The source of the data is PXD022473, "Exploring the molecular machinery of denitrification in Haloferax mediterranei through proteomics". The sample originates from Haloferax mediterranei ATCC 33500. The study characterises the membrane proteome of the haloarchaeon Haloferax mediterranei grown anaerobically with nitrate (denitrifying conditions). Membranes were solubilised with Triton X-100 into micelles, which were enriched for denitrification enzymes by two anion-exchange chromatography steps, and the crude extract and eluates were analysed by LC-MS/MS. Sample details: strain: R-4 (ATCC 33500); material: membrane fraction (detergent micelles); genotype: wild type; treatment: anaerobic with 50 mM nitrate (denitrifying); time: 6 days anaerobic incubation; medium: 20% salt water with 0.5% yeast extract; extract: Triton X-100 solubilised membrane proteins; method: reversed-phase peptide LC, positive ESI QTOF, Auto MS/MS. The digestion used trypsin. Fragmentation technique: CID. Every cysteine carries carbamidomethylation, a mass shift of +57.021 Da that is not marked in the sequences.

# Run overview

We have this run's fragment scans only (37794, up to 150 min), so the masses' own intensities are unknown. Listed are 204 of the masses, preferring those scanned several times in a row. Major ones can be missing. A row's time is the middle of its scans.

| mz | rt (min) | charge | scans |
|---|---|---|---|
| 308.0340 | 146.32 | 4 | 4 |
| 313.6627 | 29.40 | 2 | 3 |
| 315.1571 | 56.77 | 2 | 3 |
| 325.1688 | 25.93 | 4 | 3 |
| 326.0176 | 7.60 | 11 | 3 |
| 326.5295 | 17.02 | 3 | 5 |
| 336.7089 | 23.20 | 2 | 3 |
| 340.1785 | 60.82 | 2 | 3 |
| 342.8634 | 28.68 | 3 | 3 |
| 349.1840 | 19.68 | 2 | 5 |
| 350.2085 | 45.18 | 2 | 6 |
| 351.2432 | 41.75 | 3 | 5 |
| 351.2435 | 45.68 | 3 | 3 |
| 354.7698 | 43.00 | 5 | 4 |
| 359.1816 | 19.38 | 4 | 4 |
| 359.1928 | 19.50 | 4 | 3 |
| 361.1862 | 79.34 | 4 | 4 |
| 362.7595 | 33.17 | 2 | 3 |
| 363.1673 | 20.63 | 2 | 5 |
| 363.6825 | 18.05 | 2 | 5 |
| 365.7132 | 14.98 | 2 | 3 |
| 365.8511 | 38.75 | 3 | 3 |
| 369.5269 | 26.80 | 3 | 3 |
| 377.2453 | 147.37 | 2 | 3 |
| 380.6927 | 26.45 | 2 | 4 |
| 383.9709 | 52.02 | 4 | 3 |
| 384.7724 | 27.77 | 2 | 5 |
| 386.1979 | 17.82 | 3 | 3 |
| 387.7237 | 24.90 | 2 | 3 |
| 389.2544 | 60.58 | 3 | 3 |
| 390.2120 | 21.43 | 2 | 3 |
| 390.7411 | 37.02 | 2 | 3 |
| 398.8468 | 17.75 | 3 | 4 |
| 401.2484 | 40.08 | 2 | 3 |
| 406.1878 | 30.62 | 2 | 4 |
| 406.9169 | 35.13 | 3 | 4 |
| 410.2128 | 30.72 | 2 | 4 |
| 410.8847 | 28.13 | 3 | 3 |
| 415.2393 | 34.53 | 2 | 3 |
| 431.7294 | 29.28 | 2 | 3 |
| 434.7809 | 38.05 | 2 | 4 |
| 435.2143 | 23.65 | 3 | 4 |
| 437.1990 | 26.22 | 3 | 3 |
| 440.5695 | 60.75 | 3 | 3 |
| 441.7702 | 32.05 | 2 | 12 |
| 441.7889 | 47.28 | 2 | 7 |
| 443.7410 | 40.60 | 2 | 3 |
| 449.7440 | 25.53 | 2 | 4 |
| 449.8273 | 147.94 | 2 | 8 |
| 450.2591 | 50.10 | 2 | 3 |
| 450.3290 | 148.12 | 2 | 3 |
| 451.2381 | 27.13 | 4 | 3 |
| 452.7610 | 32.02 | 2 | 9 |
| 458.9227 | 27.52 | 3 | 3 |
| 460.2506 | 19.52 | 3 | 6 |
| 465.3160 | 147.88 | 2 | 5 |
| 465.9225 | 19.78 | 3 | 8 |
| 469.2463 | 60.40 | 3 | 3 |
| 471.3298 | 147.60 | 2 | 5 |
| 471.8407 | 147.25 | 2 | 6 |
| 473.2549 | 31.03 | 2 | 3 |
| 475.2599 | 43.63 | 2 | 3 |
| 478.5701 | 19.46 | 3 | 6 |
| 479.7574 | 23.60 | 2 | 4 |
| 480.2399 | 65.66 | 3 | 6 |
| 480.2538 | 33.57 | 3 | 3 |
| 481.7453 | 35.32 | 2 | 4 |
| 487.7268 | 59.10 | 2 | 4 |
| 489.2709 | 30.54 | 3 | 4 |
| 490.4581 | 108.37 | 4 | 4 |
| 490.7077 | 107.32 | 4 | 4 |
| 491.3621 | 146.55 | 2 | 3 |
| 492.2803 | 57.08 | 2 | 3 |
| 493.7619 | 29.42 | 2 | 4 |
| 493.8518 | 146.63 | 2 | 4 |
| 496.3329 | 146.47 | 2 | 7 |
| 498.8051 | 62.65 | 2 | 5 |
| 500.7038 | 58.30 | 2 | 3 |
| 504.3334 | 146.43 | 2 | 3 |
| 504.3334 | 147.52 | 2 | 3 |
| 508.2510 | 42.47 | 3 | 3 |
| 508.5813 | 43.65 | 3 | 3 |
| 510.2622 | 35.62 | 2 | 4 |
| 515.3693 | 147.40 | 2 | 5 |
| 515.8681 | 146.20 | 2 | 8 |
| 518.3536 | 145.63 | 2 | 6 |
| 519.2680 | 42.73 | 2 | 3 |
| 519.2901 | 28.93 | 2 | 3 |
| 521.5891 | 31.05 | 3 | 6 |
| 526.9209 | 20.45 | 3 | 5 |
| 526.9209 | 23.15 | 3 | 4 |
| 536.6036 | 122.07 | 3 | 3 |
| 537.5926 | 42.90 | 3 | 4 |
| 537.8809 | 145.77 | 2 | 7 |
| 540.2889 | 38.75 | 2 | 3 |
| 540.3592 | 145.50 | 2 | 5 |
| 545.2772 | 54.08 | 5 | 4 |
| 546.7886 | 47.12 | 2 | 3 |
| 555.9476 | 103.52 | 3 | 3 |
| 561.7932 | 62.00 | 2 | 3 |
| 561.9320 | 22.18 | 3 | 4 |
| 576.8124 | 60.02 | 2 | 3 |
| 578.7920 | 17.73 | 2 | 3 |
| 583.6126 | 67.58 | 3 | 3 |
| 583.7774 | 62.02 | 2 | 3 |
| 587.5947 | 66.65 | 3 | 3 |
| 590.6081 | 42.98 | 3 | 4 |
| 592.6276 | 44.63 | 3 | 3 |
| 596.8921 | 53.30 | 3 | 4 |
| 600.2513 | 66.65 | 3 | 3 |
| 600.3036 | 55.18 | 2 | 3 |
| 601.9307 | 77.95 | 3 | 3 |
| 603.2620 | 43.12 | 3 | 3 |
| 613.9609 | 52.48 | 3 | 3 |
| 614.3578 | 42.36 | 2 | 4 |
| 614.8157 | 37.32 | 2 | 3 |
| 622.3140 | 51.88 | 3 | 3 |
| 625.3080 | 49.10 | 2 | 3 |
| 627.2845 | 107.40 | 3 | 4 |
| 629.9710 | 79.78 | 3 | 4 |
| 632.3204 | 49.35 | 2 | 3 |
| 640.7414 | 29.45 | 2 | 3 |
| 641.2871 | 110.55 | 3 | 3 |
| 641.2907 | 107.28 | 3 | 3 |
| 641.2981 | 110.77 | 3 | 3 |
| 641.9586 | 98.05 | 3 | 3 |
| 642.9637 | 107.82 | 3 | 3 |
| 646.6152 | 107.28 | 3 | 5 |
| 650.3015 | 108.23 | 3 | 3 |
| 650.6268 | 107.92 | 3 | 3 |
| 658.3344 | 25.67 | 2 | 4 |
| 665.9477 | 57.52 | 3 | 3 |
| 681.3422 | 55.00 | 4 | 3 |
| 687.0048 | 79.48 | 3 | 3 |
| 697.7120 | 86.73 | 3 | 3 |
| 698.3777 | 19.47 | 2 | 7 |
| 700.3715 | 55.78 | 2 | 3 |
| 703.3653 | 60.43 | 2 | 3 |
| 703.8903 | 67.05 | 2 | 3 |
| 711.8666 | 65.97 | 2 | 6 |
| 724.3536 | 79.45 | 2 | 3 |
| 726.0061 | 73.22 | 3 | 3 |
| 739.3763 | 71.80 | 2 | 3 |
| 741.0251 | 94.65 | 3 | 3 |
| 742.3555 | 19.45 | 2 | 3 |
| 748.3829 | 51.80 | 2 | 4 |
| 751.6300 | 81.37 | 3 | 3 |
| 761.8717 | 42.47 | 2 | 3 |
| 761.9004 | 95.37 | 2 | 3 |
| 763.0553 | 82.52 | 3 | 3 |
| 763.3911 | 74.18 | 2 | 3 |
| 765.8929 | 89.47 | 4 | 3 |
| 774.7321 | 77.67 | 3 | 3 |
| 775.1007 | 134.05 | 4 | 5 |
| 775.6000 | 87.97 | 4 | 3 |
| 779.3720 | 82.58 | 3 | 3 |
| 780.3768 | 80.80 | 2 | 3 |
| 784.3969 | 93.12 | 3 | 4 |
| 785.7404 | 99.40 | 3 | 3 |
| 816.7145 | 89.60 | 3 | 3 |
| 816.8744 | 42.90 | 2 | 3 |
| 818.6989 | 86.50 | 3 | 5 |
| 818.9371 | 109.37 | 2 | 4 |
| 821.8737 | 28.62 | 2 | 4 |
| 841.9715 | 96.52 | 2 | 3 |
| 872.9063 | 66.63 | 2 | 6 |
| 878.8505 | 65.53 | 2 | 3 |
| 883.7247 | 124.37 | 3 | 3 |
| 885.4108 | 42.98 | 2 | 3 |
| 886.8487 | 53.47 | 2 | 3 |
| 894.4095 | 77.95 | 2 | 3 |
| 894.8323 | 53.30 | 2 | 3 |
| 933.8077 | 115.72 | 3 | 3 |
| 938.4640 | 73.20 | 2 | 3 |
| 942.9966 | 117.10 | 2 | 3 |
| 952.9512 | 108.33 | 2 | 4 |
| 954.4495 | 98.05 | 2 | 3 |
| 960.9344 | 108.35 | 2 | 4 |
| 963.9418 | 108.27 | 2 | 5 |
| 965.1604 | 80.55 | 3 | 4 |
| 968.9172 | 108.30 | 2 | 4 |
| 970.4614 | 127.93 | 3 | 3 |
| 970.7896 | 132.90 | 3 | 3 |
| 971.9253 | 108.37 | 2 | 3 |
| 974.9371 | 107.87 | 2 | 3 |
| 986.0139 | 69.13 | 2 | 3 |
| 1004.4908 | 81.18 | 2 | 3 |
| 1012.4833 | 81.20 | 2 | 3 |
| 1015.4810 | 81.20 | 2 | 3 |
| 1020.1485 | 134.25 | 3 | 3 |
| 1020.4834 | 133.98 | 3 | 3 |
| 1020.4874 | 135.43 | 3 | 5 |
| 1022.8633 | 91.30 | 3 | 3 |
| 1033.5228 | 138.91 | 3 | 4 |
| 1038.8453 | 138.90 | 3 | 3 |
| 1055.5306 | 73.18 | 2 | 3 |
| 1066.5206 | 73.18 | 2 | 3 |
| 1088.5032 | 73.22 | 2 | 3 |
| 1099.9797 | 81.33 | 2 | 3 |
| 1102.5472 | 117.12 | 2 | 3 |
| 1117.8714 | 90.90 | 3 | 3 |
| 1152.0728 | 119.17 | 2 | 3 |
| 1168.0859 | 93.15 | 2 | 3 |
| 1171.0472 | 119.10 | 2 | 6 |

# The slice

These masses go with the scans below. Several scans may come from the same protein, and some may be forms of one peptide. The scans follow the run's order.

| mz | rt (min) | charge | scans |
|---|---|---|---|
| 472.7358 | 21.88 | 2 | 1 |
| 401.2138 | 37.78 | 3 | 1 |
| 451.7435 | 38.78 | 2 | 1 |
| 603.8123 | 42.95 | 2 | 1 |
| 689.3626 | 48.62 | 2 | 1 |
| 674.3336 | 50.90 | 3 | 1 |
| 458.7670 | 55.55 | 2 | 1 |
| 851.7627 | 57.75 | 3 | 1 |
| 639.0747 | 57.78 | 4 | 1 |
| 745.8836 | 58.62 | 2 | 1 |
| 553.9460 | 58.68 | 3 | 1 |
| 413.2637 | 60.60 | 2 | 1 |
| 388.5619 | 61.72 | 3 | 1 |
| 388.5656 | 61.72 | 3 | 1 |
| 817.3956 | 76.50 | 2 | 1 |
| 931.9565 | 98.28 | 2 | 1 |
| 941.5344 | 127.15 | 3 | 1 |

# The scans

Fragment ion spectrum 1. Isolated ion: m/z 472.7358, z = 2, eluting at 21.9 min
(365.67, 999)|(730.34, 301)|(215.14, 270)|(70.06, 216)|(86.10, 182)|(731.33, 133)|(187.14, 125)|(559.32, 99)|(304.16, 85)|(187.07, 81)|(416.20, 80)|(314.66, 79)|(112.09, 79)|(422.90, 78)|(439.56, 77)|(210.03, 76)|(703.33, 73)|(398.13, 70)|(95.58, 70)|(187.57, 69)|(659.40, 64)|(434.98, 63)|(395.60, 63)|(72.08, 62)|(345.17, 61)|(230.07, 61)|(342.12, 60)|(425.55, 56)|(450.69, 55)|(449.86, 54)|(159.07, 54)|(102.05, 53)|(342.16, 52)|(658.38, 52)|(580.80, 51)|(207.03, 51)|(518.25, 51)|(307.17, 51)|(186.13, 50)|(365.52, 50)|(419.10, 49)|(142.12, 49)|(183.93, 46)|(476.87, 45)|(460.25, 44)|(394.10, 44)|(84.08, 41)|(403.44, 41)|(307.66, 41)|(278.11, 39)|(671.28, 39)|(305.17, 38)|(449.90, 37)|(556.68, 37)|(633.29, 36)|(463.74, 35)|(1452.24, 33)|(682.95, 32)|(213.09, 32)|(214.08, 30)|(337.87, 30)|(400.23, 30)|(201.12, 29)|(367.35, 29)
Possible sequences:
1. LTPDEDVR [firm]
Labelled peaks:
* 70.06 = imm(P)
* 72.08 = imm(V)
* 86.10 = imm(L/I)
* 102.05 = imm(E)
* 112.09 = imm(R-NH3)
* 187.14 = a2
* 213.09 = internal-PD
* 215.14 = b2
* 365.67 = y6²⁺
* 416.20 = y7²⁺
* 463.74 = prec-H2O²⁺
* 518.25 = y4
* 633.29 = y5
* 671.28 = b6
* 730.34 = y6

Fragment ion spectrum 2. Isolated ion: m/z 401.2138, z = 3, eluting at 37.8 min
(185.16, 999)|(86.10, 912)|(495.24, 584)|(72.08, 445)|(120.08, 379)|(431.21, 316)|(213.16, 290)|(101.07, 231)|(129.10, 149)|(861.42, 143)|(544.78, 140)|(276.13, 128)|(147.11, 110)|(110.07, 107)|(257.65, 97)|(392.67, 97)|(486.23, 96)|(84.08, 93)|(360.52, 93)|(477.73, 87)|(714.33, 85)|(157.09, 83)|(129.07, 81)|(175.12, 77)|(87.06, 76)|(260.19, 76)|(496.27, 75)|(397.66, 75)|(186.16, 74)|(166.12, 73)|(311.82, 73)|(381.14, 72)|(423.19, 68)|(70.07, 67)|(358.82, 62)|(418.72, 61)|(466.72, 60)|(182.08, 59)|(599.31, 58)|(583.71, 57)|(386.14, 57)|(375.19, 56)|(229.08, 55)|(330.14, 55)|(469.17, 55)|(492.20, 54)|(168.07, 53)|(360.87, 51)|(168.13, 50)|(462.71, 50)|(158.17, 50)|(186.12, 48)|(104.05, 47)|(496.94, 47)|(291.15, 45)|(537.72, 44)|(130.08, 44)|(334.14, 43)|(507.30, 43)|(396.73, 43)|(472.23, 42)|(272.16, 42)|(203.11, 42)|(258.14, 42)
Possible sequences:
1. LVGAFDDHTVK [firm]
Labelled peaks:
* 72.08 = imm(V)
* 84.08 = imm(K-NH3)
* 86.10 = imm(L/I)
* 110.07 = imm(H)
* 120.08 = imm(F)
* 129.07 = internal-GA
* 129.10 = y1-H2O
* 130.08 = y1-NH3
* 147.11 = y1
* 185.16 = a2
* 213.16 = b2
* 276.13 = internal-GAF
* 291.15 = y5-H2O²⁺
* 431.21 = y7²⁺
* 466.72 = y8²⁺
* 469.17 = internal-DDHT
* 486.23 = y9-H2O²⁺
* 495.24 = y9²⁺
* 544.78 = y10²⁺
* 599.31 = y5
* 714.33 = y6
* 861.42 = y7

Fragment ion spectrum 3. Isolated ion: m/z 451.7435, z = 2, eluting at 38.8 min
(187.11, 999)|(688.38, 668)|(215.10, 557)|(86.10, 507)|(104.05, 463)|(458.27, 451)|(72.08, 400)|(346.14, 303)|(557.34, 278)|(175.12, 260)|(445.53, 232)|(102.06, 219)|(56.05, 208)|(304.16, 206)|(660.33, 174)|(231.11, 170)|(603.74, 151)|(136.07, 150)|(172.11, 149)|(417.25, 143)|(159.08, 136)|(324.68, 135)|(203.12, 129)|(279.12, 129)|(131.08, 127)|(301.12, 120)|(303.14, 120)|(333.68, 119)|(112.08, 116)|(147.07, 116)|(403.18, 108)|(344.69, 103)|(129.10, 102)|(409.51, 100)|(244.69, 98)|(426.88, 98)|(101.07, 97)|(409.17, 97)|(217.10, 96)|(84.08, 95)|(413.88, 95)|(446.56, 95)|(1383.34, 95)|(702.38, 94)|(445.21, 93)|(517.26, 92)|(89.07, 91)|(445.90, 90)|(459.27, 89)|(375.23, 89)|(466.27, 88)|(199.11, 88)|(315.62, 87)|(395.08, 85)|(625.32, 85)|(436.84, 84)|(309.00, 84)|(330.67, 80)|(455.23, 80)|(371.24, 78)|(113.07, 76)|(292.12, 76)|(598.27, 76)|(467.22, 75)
Possible sequences:
1. DVMVSPVR [firm]
Labelled peaks:
* 72.08 = imm(V)
* 104.05 = imm(M)
* 175.12 = y1
* 187.11 = a2
* 203.12 = internal-VM-CO
* 215.10 = b2
* 231.11 = internal-VM
* 344.69 = y6²⁺
* 346.14 = b3
* 371.24 = y3
* 445.21 = b4
* 458.27 = y4
* 557.34 = y5
* 688.38 = y6

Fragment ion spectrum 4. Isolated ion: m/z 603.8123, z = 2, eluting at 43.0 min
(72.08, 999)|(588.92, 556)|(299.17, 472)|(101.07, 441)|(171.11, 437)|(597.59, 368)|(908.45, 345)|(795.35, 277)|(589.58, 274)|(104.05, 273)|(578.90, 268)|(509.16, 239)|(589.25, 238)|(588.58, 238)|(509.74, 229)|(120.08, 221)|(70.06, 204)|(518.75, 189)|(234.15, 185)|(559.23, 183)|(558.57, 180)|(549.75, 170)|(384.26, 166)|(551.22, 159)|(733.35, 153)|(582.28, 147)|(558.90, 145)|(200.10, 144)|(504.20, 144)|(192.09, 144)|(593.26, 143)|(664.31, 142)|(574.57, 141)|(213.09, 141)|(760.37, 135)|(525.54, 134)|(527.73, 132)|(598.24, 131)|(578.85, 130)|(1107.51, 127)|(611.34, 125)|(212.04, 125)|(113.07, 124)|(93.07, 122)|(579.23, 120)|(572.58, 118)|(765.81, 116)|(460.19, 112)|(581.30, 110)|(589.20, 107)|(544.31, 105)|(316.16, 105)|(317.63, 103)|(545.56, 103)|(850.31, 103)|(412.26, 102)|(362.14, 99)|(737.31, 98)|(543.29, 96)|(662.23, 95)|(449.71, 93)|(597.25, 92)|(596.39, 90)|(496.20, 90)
Possible sequences:
1. VAQLMLDSDSK [good]
Labelled peaks:
* 72.08 = imm(V)
* 101.07 = imm(Q)
* 104.05 = imm(M)
* 171.11 = b2
* 299.17 = b3
* 384.26 = a4
* 412.26 = b4
* 509.74 = y9-H2O²⁺
* 518.75 = y9²⁺
* 543.29 = b5
* 551.22 = y5
* 664.31 = y6
* 795.35 = y7
* 908.45 = y8
* 1107.51 = y10

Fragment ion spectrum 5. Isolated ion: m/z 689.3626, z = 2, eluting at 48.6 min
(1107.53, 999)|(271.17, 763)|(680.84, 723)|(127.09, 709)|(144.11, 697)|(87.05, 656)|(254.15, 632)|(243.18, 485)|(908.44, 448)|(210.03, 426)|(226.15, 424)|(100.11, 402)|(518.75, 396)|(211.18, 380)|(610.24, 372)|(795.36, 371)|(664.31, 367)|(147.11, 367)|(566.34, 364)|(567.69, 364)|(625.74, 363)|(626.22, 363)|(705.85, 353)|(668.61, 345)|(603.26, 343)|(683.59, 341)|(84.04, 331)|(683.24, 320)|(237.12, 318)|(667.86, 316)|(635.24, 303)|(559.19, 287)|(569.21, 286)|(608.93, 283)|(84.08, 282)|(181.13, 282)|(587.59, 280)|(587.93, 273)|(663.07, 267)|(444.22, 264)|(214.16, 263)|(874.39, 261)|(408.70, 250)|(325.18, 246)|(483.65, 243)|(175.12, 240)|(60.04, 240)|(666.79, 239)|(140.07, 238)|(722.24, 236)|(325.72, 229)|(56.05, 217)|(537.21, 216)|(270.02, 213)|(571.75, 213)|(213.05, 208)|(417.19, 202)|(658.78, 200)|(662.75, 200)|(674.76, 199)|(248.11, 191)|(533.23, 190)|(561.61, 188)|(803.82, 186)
Relative to scan 4, the neutral mass is about 171.10 Da heavier. Recurring here: scan 4's y6, y7, y8, y9²⁺ and y10.
Possible sequences:
1. K(carb)VAQLMLDSDSK [good]
Labelled peaks:
* 144.11 = a1
* 147.11 = y1
* 243.18 = a2
* 254.15 = b2-NH3
* 271.17 = b2
* 325.18 = b3-NH3
* 444.22 = internal-AQLM
* 518.75 = y9²⁺
* 533.23 = y5-H2O
* 566.34 = b5-NH3
* 664.31 = y6
* 680.84 = prec-NH3²⁺
* 795.36 = y7
* 908.44 = y8
* 1107.53 = y10

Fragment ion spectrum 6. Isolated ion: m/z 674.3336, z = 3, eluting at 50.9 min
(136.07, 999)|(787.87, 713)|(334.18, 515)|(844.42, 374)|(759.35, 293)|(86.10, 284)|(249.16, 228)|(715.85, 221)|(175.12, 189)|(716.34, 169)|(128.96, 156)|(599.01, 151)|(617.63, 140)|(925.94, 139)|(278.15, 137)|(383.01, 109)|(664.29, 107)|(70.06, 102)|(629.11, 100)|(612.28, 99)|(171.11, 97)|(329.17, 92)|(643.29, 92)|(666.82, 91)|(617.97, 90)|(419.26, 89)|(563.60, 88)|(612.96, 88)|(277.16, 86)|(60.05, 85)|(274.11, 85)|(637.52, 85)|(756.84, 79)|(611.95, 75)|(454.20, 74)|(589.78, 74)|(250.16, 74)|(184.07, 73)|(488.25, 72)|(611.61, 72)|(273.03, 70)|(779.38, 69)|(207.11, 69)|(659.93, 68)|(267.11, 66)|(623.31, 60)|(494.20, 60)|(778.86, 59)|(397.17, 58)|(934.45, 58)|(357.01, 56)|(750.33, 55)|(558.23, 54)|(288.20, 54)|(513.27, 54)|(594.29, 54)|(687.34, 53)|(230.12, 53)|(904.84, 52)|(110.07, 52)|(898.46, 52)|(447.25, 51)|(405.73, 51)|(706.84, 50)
Possible sequences:
1. GLYLGSGEGYGASHAINQAR [good]
Labelled peaks:
* 86.10 = imm(L/I)
* 110.07 = imm(H)
* 136.07 = imm(Y)
* 171.11 = b2
* 175.12 = y1
* 274.11 = internal-SGE
* 277.16 = internal-LY
* 334.18 = b3
* 419.26 = a4
* 447.25 = b4
* 594.29 = y11²⁺
* 617.63 = y18³⁺
* 687.34 = y13²⁺
* 706.84 = y14-H2O²⁺
* 715.85 = y14²⁺
* 759.35 = y15²⁺
* 778.86 = y16-H2O²⁺
* 787.87 = y16²⁺
* 844.42 = y17²⁺
* 925.94 = y18²⁺

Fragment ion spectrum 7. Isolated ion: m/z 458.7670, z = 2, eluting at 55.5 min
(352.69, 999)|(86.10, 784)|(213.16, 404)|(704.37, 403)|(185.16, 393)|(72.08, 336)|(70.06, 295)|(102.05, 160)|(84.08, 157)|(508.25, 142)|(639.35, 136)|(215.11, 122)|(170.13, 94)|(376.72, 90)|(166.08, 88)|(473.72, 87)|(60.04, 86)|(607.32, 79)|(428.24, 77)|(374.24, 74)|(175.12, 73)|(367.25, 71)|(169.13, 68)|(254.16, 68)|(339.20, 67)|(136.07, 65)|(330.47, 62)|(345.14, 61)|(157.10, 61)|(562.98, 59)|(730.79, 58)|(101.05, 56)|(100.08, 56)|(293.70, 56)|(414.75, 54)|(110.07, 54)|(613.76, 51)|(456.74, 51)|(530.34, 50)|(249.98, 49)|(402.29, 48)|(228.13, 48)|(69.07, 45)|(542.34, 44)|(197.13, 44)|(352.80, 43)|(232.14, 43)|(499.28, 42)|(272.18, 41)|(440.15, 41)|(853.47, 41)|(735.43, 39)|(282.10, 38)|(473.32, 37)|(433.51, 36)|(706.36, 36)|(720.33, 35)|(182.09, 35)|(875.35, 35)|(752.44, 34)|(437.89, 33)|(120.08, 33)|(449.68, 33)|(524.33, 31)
Possible sequences:
1. VLPVFEGR [firm]
Labelled peaks:
* 70.06 = imm(P)
* 72.08 = imm(V)
* 86.10 = imm(L/I)
* 102.05 = imm(E)
* 120.08 = imm(F)
* 175.12 = y1
* 185.16 = a2
* 213.16 = b2
* 215.11 = y2-NH3
* 352.69 = y6²⁺
* 508.25 = y4
* 607.32 = y5
* 704.37 = y6

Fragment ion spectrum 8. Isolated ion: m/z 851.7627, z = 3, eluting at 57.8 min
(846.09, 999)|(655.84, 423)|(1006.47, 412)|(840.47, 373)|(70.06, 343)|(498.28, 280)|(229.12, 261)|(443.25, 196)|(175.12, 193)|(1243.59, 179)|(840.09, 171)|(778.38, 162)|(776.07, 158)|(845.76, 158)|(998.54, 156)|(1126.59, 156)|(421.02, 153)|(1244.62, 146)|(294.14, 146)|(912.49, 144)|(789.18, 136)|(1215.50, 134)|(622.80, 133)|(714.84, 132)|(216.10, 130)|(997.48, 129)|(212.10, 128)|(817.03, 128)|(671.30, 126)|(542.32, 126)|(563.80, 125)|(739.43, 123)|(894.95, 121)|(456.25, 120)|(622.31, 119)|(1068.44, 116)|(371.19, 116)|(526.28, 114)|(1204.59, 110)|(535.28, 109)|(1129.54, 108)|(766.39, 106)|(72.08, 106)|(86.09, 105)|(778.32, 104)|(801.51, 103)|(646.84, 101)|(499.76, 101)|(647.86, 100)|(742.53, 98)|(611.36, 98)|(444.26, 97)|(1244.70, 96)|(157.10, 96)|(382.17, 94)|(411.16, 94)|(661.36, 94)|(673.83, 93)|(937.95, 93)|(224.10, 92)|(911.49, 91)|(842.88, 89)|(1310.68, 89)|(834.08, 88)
Possible sequences:
1. EVTLVHSFTDNPSGASATQIHSVR [firm]
Labelled peaks:
* 70.06 = imm(P)
* 72.08 = imm(V)
* 86.09 = imm(L/I)
* 175.12 = y1
* 212.10 = internal-NP
* 216.10 = internal-SGA
* 229.12 = b2
* 443.25 = b4
* 498.28 = y4
* 526.28 = y10-H2O²⁺
* 542.32 = b5
* 563.80 = y11²⁺
* 611.36 = y5
* 622.31 = b11²⁺
* 646.84 = y13-H2O²⁺
* 655.84 = y13²⁺
* 661.36 = b6-H2O
* 739.43 = y6
* 778.38 = b15²⁺
* 840.47 = y7
* 845.76 = prec-H2O³⁺
* 846.09 = prec-NH3³⁺
* 911.49 = y8
* 937.95 = y18²⁺
* 997.48 = y19-H2O²⁺
* 998.54 = y9
* 1006.47 = y19²⁺
* 1126.59 = y11
* 1129.54 = b10
* 1243.59 = b11
* 1310.68 = y13

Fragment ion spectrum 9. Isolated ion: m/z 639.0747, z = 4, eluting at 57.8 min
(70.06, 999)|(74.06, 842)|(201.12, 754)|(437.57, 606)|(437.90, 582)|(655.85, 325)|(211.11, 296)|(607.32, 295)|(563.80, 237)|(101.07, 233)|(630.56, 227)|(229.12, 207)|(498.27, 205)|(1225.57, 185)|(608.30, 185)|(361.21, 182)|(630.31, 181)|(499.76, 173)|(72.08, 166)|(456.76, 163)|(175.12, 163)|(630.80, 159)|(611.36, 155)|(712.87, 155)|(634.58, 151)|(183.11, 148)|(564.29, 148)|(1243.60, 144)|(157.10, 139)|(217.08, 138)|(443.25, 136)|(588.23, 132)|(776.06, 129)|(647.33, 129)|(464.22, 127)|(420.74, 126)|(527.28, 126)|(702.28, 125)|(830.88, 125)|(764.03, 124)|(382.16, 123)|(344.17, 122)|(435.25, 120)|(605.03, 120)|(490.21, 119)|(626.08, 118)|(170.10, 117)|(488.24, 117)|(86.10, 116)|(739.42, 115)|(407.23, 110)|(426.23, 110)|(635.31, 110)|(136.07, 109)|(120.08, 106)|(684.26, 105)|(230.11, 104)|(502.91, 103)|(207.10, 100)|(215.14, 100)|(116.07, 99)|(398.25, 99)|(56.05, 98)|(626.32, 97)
Same neutral mass as scan 8, in a different charge state and at about the same time. The peaks in common include scan 8's b4, b11, y1, y4, y5, y6, y11²⁺ and y13²⁺.
Possible sequences:
1. EVTLVHSFTDNPSGASATQIHSVR [firm]
Labelled peaks:
* 70.06 = imm(P)
* 72.08 = imm(V)
* 74.06 = imm(T)
* 86.10 = imm(L/I)
* 120.08 = imm(F)
* 175.12 = y1
* 201.12 = a2
* 211.11 = b2-H2O
* 217.08 = internal-TD
* 229.12 = b2
* 361.21 = y3
* 420.74 = y7²⁺
* 437.57 = y13³⁺
* 443.25 = b4
* 498.27 = y4
* 499.76 = y9²⁺
* 563.80 = y11²⁺
* 607.32 = y12²⁺
* 611.36 = y5
* 634.58 = prec-H2O⁴⁺
* 647.33 = y13-NH3²⁺
* 655.85 = y13²⁺
* 712.87 = y14²⁺
* 739.42 = y6
* 1225.57 = b11-H2O
* 1243.60 = b11

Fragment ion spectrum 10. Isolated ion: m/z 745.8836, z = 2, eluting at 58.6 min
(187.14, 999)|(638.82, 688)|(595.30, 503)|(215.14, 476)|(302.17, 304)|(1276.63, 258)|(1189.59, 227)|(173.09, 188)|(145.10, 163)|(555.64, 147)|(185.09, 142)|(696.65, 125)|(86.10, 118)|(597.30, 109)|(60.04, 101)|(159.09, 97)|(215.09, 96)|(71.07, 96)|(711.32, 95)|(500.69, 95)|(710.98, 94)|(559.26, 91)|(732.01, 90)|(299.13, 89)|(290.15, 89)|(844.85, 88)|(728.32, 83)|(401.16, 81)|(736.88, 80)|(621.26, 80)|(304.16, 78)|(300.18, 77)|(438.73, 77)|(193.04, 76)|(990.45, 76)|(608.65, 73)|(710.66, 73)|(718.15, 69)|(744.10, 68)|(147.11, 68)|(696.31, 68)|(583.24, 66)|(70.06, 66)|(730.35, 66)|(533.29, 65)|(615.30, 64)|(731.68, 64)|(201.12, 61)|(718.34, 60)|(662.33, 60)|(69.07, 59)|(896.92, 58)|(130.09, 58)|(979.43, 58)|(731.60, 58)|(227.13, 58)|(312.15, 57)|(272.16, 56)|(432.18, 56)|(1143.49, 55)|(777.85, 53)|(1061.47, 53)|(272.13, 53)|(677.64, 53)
Possible sequences:
1. TISPSETLESAVEK [good]
Labelled peaks:
* 86.10 = imm(L/I)
* 130.09 = y1-NH3
* 147.11 = y1
* 185.09 = internal-SP
* 187.14 = a2
* 201.12 = internal-IS
* 215.14 = b2
* 302.17 = b3
* 401.16 = internal-SPSE
* 438.73 = y8²⁺
* 533.29 = y5
* 595.30 = y11²⁺
* 615.30 = b6
* 638.82 = y12²⁺
* 662.33 = y6
* 736.88 = prec-H2O²⁺
* 1189.59 = y11
* 1276.63 = y12

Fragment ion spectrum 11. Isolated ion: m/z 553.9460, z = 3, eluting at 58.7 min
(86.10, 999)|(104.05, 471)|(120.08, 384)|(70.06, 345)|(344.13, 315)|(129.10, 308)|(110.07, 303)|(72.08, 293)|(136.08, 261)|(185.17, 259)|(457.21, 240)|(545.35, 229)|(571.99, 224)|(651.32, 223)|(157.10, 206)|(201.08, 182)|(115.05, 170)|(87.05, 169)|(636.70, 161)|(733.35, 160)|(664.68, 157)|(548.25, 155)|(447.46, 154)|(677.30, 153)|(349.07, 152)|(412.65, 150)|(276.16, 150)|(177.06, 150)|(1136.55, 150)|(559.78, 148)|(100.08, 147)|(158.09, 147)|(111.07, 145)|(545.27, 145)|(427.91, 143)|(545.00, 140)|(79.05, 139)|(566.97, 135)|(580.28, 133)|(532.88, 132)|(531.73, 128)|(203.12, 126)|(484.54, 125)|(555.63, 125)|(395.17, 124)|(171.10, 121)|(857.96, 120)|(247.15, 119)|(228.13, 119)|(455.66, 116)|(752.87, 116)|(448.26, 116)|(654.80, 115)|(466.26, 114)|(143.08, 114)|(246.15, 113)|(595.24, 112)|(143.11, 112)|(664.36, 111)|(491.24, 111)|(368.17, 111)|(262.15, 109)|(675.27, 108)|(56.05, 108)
Possible sequences: no reliable match

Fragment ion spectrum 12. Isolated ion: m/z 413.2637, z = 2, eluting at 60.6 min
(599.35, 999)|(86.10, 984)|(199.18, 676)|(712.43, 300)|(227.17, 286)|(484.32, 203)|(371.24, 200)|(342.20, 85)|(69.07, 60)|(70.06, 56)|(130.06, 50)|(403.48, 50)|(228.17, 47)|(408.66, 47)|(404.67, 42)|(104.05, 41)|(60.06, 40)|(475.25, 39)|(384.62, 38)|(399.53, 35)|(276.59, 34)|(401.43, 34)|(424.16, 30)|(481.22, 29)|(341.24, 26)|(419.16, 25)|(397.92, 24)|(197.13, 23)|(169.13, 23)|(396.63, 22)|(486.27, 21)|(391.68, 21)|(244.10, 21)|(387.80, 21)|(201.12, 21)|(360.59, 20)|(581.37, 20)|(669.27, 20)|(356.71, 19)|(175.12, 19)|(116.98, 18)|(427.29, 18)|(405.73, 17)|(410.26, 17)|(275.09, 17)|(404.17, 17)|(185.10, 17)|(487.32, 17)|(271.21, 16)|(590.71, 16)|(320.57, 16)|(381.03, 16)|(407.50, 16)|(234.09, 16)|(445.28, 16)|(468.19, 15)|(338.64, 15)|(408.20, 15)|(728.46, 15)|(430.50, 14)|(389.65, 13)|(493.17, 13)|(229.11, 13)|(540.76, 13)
Possible sequences:
1. ILDLPVR [good]
Labelled peaks:
* 70.06 = imm(P)
* 86.10 = imm(L/I)
* 175.12 = y1
* 197.13 = internal-PV
* 199.18 = a2
* 227.17 = b2
* 342.20 = b3
* 356.71 = y6²⁺
* 371.24 = y3
* 484.32 = y4
* 599.35 = y5
* 712.43 = y6

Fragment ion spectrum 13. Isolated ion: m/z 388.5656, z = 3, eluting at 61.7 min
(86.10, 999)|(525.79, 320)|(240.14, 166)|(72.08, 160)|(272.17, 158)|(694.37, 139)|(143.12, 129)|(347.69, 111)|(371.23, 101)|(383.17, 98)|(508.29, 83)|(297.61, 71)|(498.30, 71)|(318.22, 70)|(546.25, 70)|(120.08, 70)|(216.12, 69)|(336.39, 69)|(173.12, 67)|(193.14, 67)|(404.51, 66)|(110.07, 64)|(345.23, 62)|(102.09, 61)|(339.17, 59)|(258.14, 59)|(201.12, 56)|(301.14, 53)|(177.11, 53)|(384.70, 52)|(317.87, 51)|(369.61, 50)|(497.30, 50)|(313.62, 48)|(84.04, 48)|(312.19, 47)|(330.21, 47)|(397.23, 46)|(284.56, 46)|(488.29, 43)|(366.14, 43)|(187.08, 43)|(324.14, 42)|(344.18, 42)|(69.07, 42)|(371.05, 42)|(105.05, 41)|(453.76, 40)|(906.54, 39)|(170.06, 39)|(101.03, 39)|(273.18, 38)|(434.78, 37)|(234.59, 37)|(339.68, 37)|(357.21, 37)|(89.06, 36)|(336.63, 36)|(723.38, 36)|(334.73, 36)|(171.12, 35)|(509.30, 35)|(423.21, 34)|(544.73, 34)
Possible sequences:
1. IGSLVWHVPR [good]
Labelled peaks:
* 72.08 = imm(V)
* 86.10 = imm(L/I)
* 110.07 = imm(H)
* 143.12 = a2
* 171.12 = b2
* 201.12 = internal-SL
* 240.14 = b3-H2O
* 258.14 = b3
* 272.17 = y2
* 347.69 = y5²⁺
* 357.21 = internal-GSLV
* 371.23 = b4
* 397.23 = y6²⁺
* 423.21 = internal-VWH
* 453.76 = y7²⁺
* 508.29 = y4
* 525.79 = y9²⁺
* 694.37 = y5
* 906.54 = y7

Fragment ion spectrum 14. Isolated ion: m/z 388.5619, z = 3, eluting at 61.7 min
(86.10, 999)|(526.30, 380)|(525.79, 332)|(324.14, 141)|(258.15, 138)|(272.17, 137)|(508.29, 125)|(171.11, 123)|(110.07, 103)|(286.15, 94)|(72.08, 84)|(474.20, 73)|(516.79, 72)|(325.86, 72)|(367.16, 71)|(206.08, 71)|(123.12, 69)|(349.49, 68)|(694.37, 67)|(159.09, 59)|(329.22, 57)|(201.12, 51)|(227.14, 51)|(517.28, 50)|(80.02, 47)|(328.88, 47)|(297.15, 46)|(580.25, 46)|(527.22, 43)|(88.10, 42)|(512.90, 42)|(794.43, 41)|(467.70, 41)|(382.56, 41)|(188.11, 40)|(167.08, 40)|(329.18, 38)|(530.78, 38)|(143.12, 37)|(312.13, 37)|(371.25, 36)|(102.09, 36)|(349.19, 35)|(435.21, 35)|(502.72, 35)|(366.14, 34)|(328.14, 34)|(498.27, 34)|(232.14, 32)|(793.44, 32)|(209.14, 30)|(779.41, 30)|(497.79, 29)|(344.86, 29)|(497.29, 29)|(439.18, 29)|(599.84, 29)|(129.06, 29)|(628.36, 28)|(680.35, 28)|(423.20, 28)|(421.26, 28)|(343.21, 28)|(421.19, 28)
Same precursor as scan 13 and at about the same time. Shared peaks include scan 13's b2, b3, y2, y4, y5 and y9²⁺.
Possible sequences:
1. IGSLVWHVPR [firm]
Labelled peaks:
* 72.08 = imm(V)
* 86.10 = imm(L/I)
* 110.07 = imm(H)
* 143.12 = a2
* 159.09 = imm(W)
* 171.11 = b2
* 258.15 = b3
* 272.17 = y2
* 324.14 = internal-WH
* 371.25 = y3
* 382.56 = prec-H2O³⁺
* 497.29 = y8²⁺
* 497.79 = y8²⁺ 13C
* 508.29 = y4
* 516.79 = y9-H2O²⁺
* 517.28 = y9-NH3²⁺
* 525.79 = y9²⁺
* 526.30 = y9²⁺ 13C
* 694.37 = y5
* 793.44 = b7

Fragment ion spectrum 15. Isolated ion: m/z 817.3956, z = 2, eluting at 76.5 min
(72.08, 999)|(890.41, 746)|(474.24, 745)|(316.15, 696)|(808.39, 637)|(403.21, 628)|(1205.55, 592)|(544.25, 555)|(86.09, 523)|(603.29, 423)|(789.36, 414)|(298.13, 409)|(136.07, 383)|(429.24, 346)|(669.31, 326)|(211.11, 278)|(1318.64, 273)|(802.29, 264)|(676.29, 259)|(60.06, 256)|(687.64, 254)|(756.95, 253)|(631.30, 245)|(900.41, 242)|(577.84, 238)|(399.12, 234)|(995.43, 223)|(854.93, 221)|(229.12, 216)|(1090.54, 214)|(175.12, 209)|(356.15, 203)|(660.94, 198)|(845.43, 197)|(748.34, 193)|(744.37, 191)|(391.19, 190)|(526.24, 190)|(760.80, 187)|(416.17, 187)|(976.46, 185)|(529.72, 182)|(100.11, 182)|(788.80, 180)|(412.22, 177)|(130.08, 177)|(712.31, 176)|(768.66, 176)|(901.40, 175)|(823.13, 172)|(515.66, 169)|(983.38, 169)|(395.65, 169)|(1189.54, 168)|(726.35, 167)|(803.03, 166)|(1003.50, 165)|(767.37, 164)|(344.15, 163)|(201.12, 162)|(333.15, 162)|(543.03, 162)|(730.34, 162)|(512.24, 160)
Possible sequences:
1. TDVLDSLTWEAGGNR [firm]
Labelled peaks:
* 72.08 = imm(V)
* 86.09 = imm(L/I)
* 175.12 = y1
* 201.12 = internal-SL
* 229.12 = internal-LD
* 316.15 = b3
* 403.21 = y4
* 429.24 = b4
* 474.24 = y5
* 526.24 = b5-H2O
* 544.25 = b5
* 603.29 = y6
* 631.30 = b6
* 726.35 = b7-H2O
* 744.37 = b7
* 789.36 = y7
* 808.39 = prec-H2O²⁺
* 845.43 = b8
* 890.41 = y8
* 1003.50 = y9
* 1090.54 = y10
* 1205.55 = y11
* 1318.64 = y12

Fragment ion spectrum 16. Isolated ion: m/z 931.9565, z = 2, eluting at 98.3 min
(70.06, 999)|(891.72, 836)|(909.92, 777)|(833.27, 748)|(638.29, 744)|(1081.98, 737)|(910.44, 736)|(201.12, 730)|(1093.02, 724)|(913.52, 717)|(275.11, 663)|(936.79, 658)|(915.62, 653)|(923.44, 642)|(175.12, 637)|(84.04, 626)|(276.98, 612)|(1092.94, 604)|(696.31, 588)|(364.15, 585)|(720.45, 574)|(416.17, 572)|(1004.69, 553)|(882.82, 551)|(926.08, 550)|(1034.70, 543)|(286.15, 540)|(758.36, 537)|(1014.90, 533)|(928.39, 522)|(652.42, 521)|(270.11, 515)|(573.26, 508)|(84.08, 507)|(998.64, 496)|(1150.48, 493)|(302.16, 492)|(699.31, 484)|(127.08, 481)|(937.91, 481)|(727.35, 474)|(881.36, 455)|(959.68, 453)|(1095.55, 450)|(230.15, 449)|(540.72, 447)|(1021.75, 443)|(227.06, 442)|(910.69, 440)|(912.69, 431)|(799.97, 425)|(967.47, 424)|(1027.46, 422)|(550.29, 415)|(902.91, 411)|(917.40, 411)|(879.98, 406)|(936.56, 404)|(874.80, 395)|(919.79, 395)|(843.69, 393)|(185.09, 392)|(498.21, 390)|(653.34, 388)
Possible sequences: none found

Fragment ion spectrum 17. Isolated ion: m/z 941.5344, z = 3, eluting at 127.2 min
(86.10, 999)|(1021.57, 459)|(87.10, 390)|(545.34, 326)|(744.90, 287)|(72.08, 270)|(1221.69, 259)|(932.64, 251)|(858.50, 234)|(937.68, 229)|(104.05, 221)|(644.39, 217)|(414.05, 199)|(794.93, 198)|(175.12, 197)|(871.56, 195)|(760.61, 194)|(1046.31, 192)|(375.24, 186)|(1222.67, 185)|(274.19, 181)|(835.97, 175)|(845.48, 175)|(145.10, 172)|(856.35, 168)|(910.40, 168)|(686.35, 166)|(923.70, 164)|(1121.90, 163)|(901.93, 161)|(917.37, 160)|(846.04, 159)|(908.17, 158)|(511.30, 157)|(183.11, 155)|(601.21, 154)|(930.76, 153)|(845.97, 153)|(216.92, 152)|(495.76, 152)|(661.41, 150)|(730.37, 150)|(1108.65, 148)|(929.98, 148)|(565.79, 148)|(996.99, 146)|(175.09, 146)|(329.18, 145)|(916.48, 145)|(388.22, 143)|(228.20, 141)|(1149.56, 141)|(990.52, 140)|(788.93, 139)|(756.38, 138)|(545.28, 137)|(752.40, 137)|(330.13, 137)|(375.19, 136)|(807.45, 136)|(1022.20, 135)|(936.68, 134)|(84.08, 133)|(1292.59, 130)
Possible sequences:
1. ITHLPVVDDGTAVGILSLYDVVGLTVR [good]
Labelled peaks:
* 72.08 = imm(V)
* 86.10 = imm(L/I)
* 175.12 = y1
* 274.19 = y2
* 330.13 = internal-VDD
* 375.24 = y3
* 495.76 = b9²⁺
* 545.34 = y5
* 565.79 = b11-H2O²⁺
* 661.41 = b6
* 744.90 = b15²⁺
* 835.97 = b17-H2O²⁺
* 858.50 = y8
* 990.52 = b9
* 1021.57 = y9
* 1221.69 = y11

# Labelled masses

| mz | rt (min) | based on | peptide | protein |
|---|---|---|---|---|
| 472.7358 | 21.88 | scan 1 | LTPDEDVR | Signal transduction protein with CBS domains (I3RA86) |
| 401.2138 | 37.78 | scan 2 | LVGAFDDHTVK | Signal transduction protein with CBS domains (I3RA86) |
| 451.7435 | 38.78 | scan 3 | DVMVSPVR | Signal transduction protein with CBS domains (I3RA86) |
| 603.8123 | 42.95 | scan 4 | VAQLMLDSDSK | Signal transduction protein with CBS domains (I3RA86) |
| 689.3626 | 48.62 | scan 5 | K(carb)VAQLMLDSDSK | Signal transduction protein with CBS domains (I3RA86) |
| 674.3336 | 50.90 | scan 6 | GLYLGSGEGYGASHAINQAR | Signal transduction protein with CBS domains (I3RA86) |
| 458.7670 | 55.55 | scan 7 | VLPVFEGR | Signal transduction protein with CBS domains (I3RA86) |
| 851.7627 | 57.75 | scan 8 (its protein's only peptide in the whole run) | EVTLVHSFTDNPSGASATQIHSVR | usp (rests on one peptide) |
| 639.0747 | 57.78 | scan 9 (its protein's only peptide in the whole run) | EVTLVHSFTDNPSGASATQIHSVR | usp (rests on one peptide) |
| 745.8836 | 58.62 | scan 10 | TISPSETLESAVEK | Signal transduction protein with CBS domains (I3RA86) |
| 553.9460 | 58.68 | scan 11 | unknown | - |
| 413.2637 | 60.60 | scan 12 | ILDLPVR | Signal transduction protein with CBS domains (I3RA86) |
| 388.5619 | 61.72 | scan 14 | IGSLVWHVPR | Signal transduction protein with CBS domains (I3RA86) |
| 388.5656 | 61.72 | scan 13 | IGSLVWHVPR | Signal transduction protein with CBS domains (I3RA86) |
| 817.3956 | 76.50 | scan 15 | TDVLDSLTWEAGGNR | Signal transduction protein with CBS domains (I3RA86) |
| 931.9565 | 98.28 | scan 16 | unknown | - |
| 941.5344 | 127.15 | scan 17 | ITHLPVVDDGTAVGILSLYDVVGLTVR | Signal transduction protein with CBS domains (I3RA86) |

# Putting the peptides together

- Scans 1, 2, 3, 4, 5, 6, 7, 10, 12, 13, 14, 15 and 17: 12 peptides of Signal transduction protein with CBS domains (cbs_3, I3RA86). These scans cover residues 82-92, 121-158, 211-237, 279-307, 331-345 and 410-429 of its 465 residues.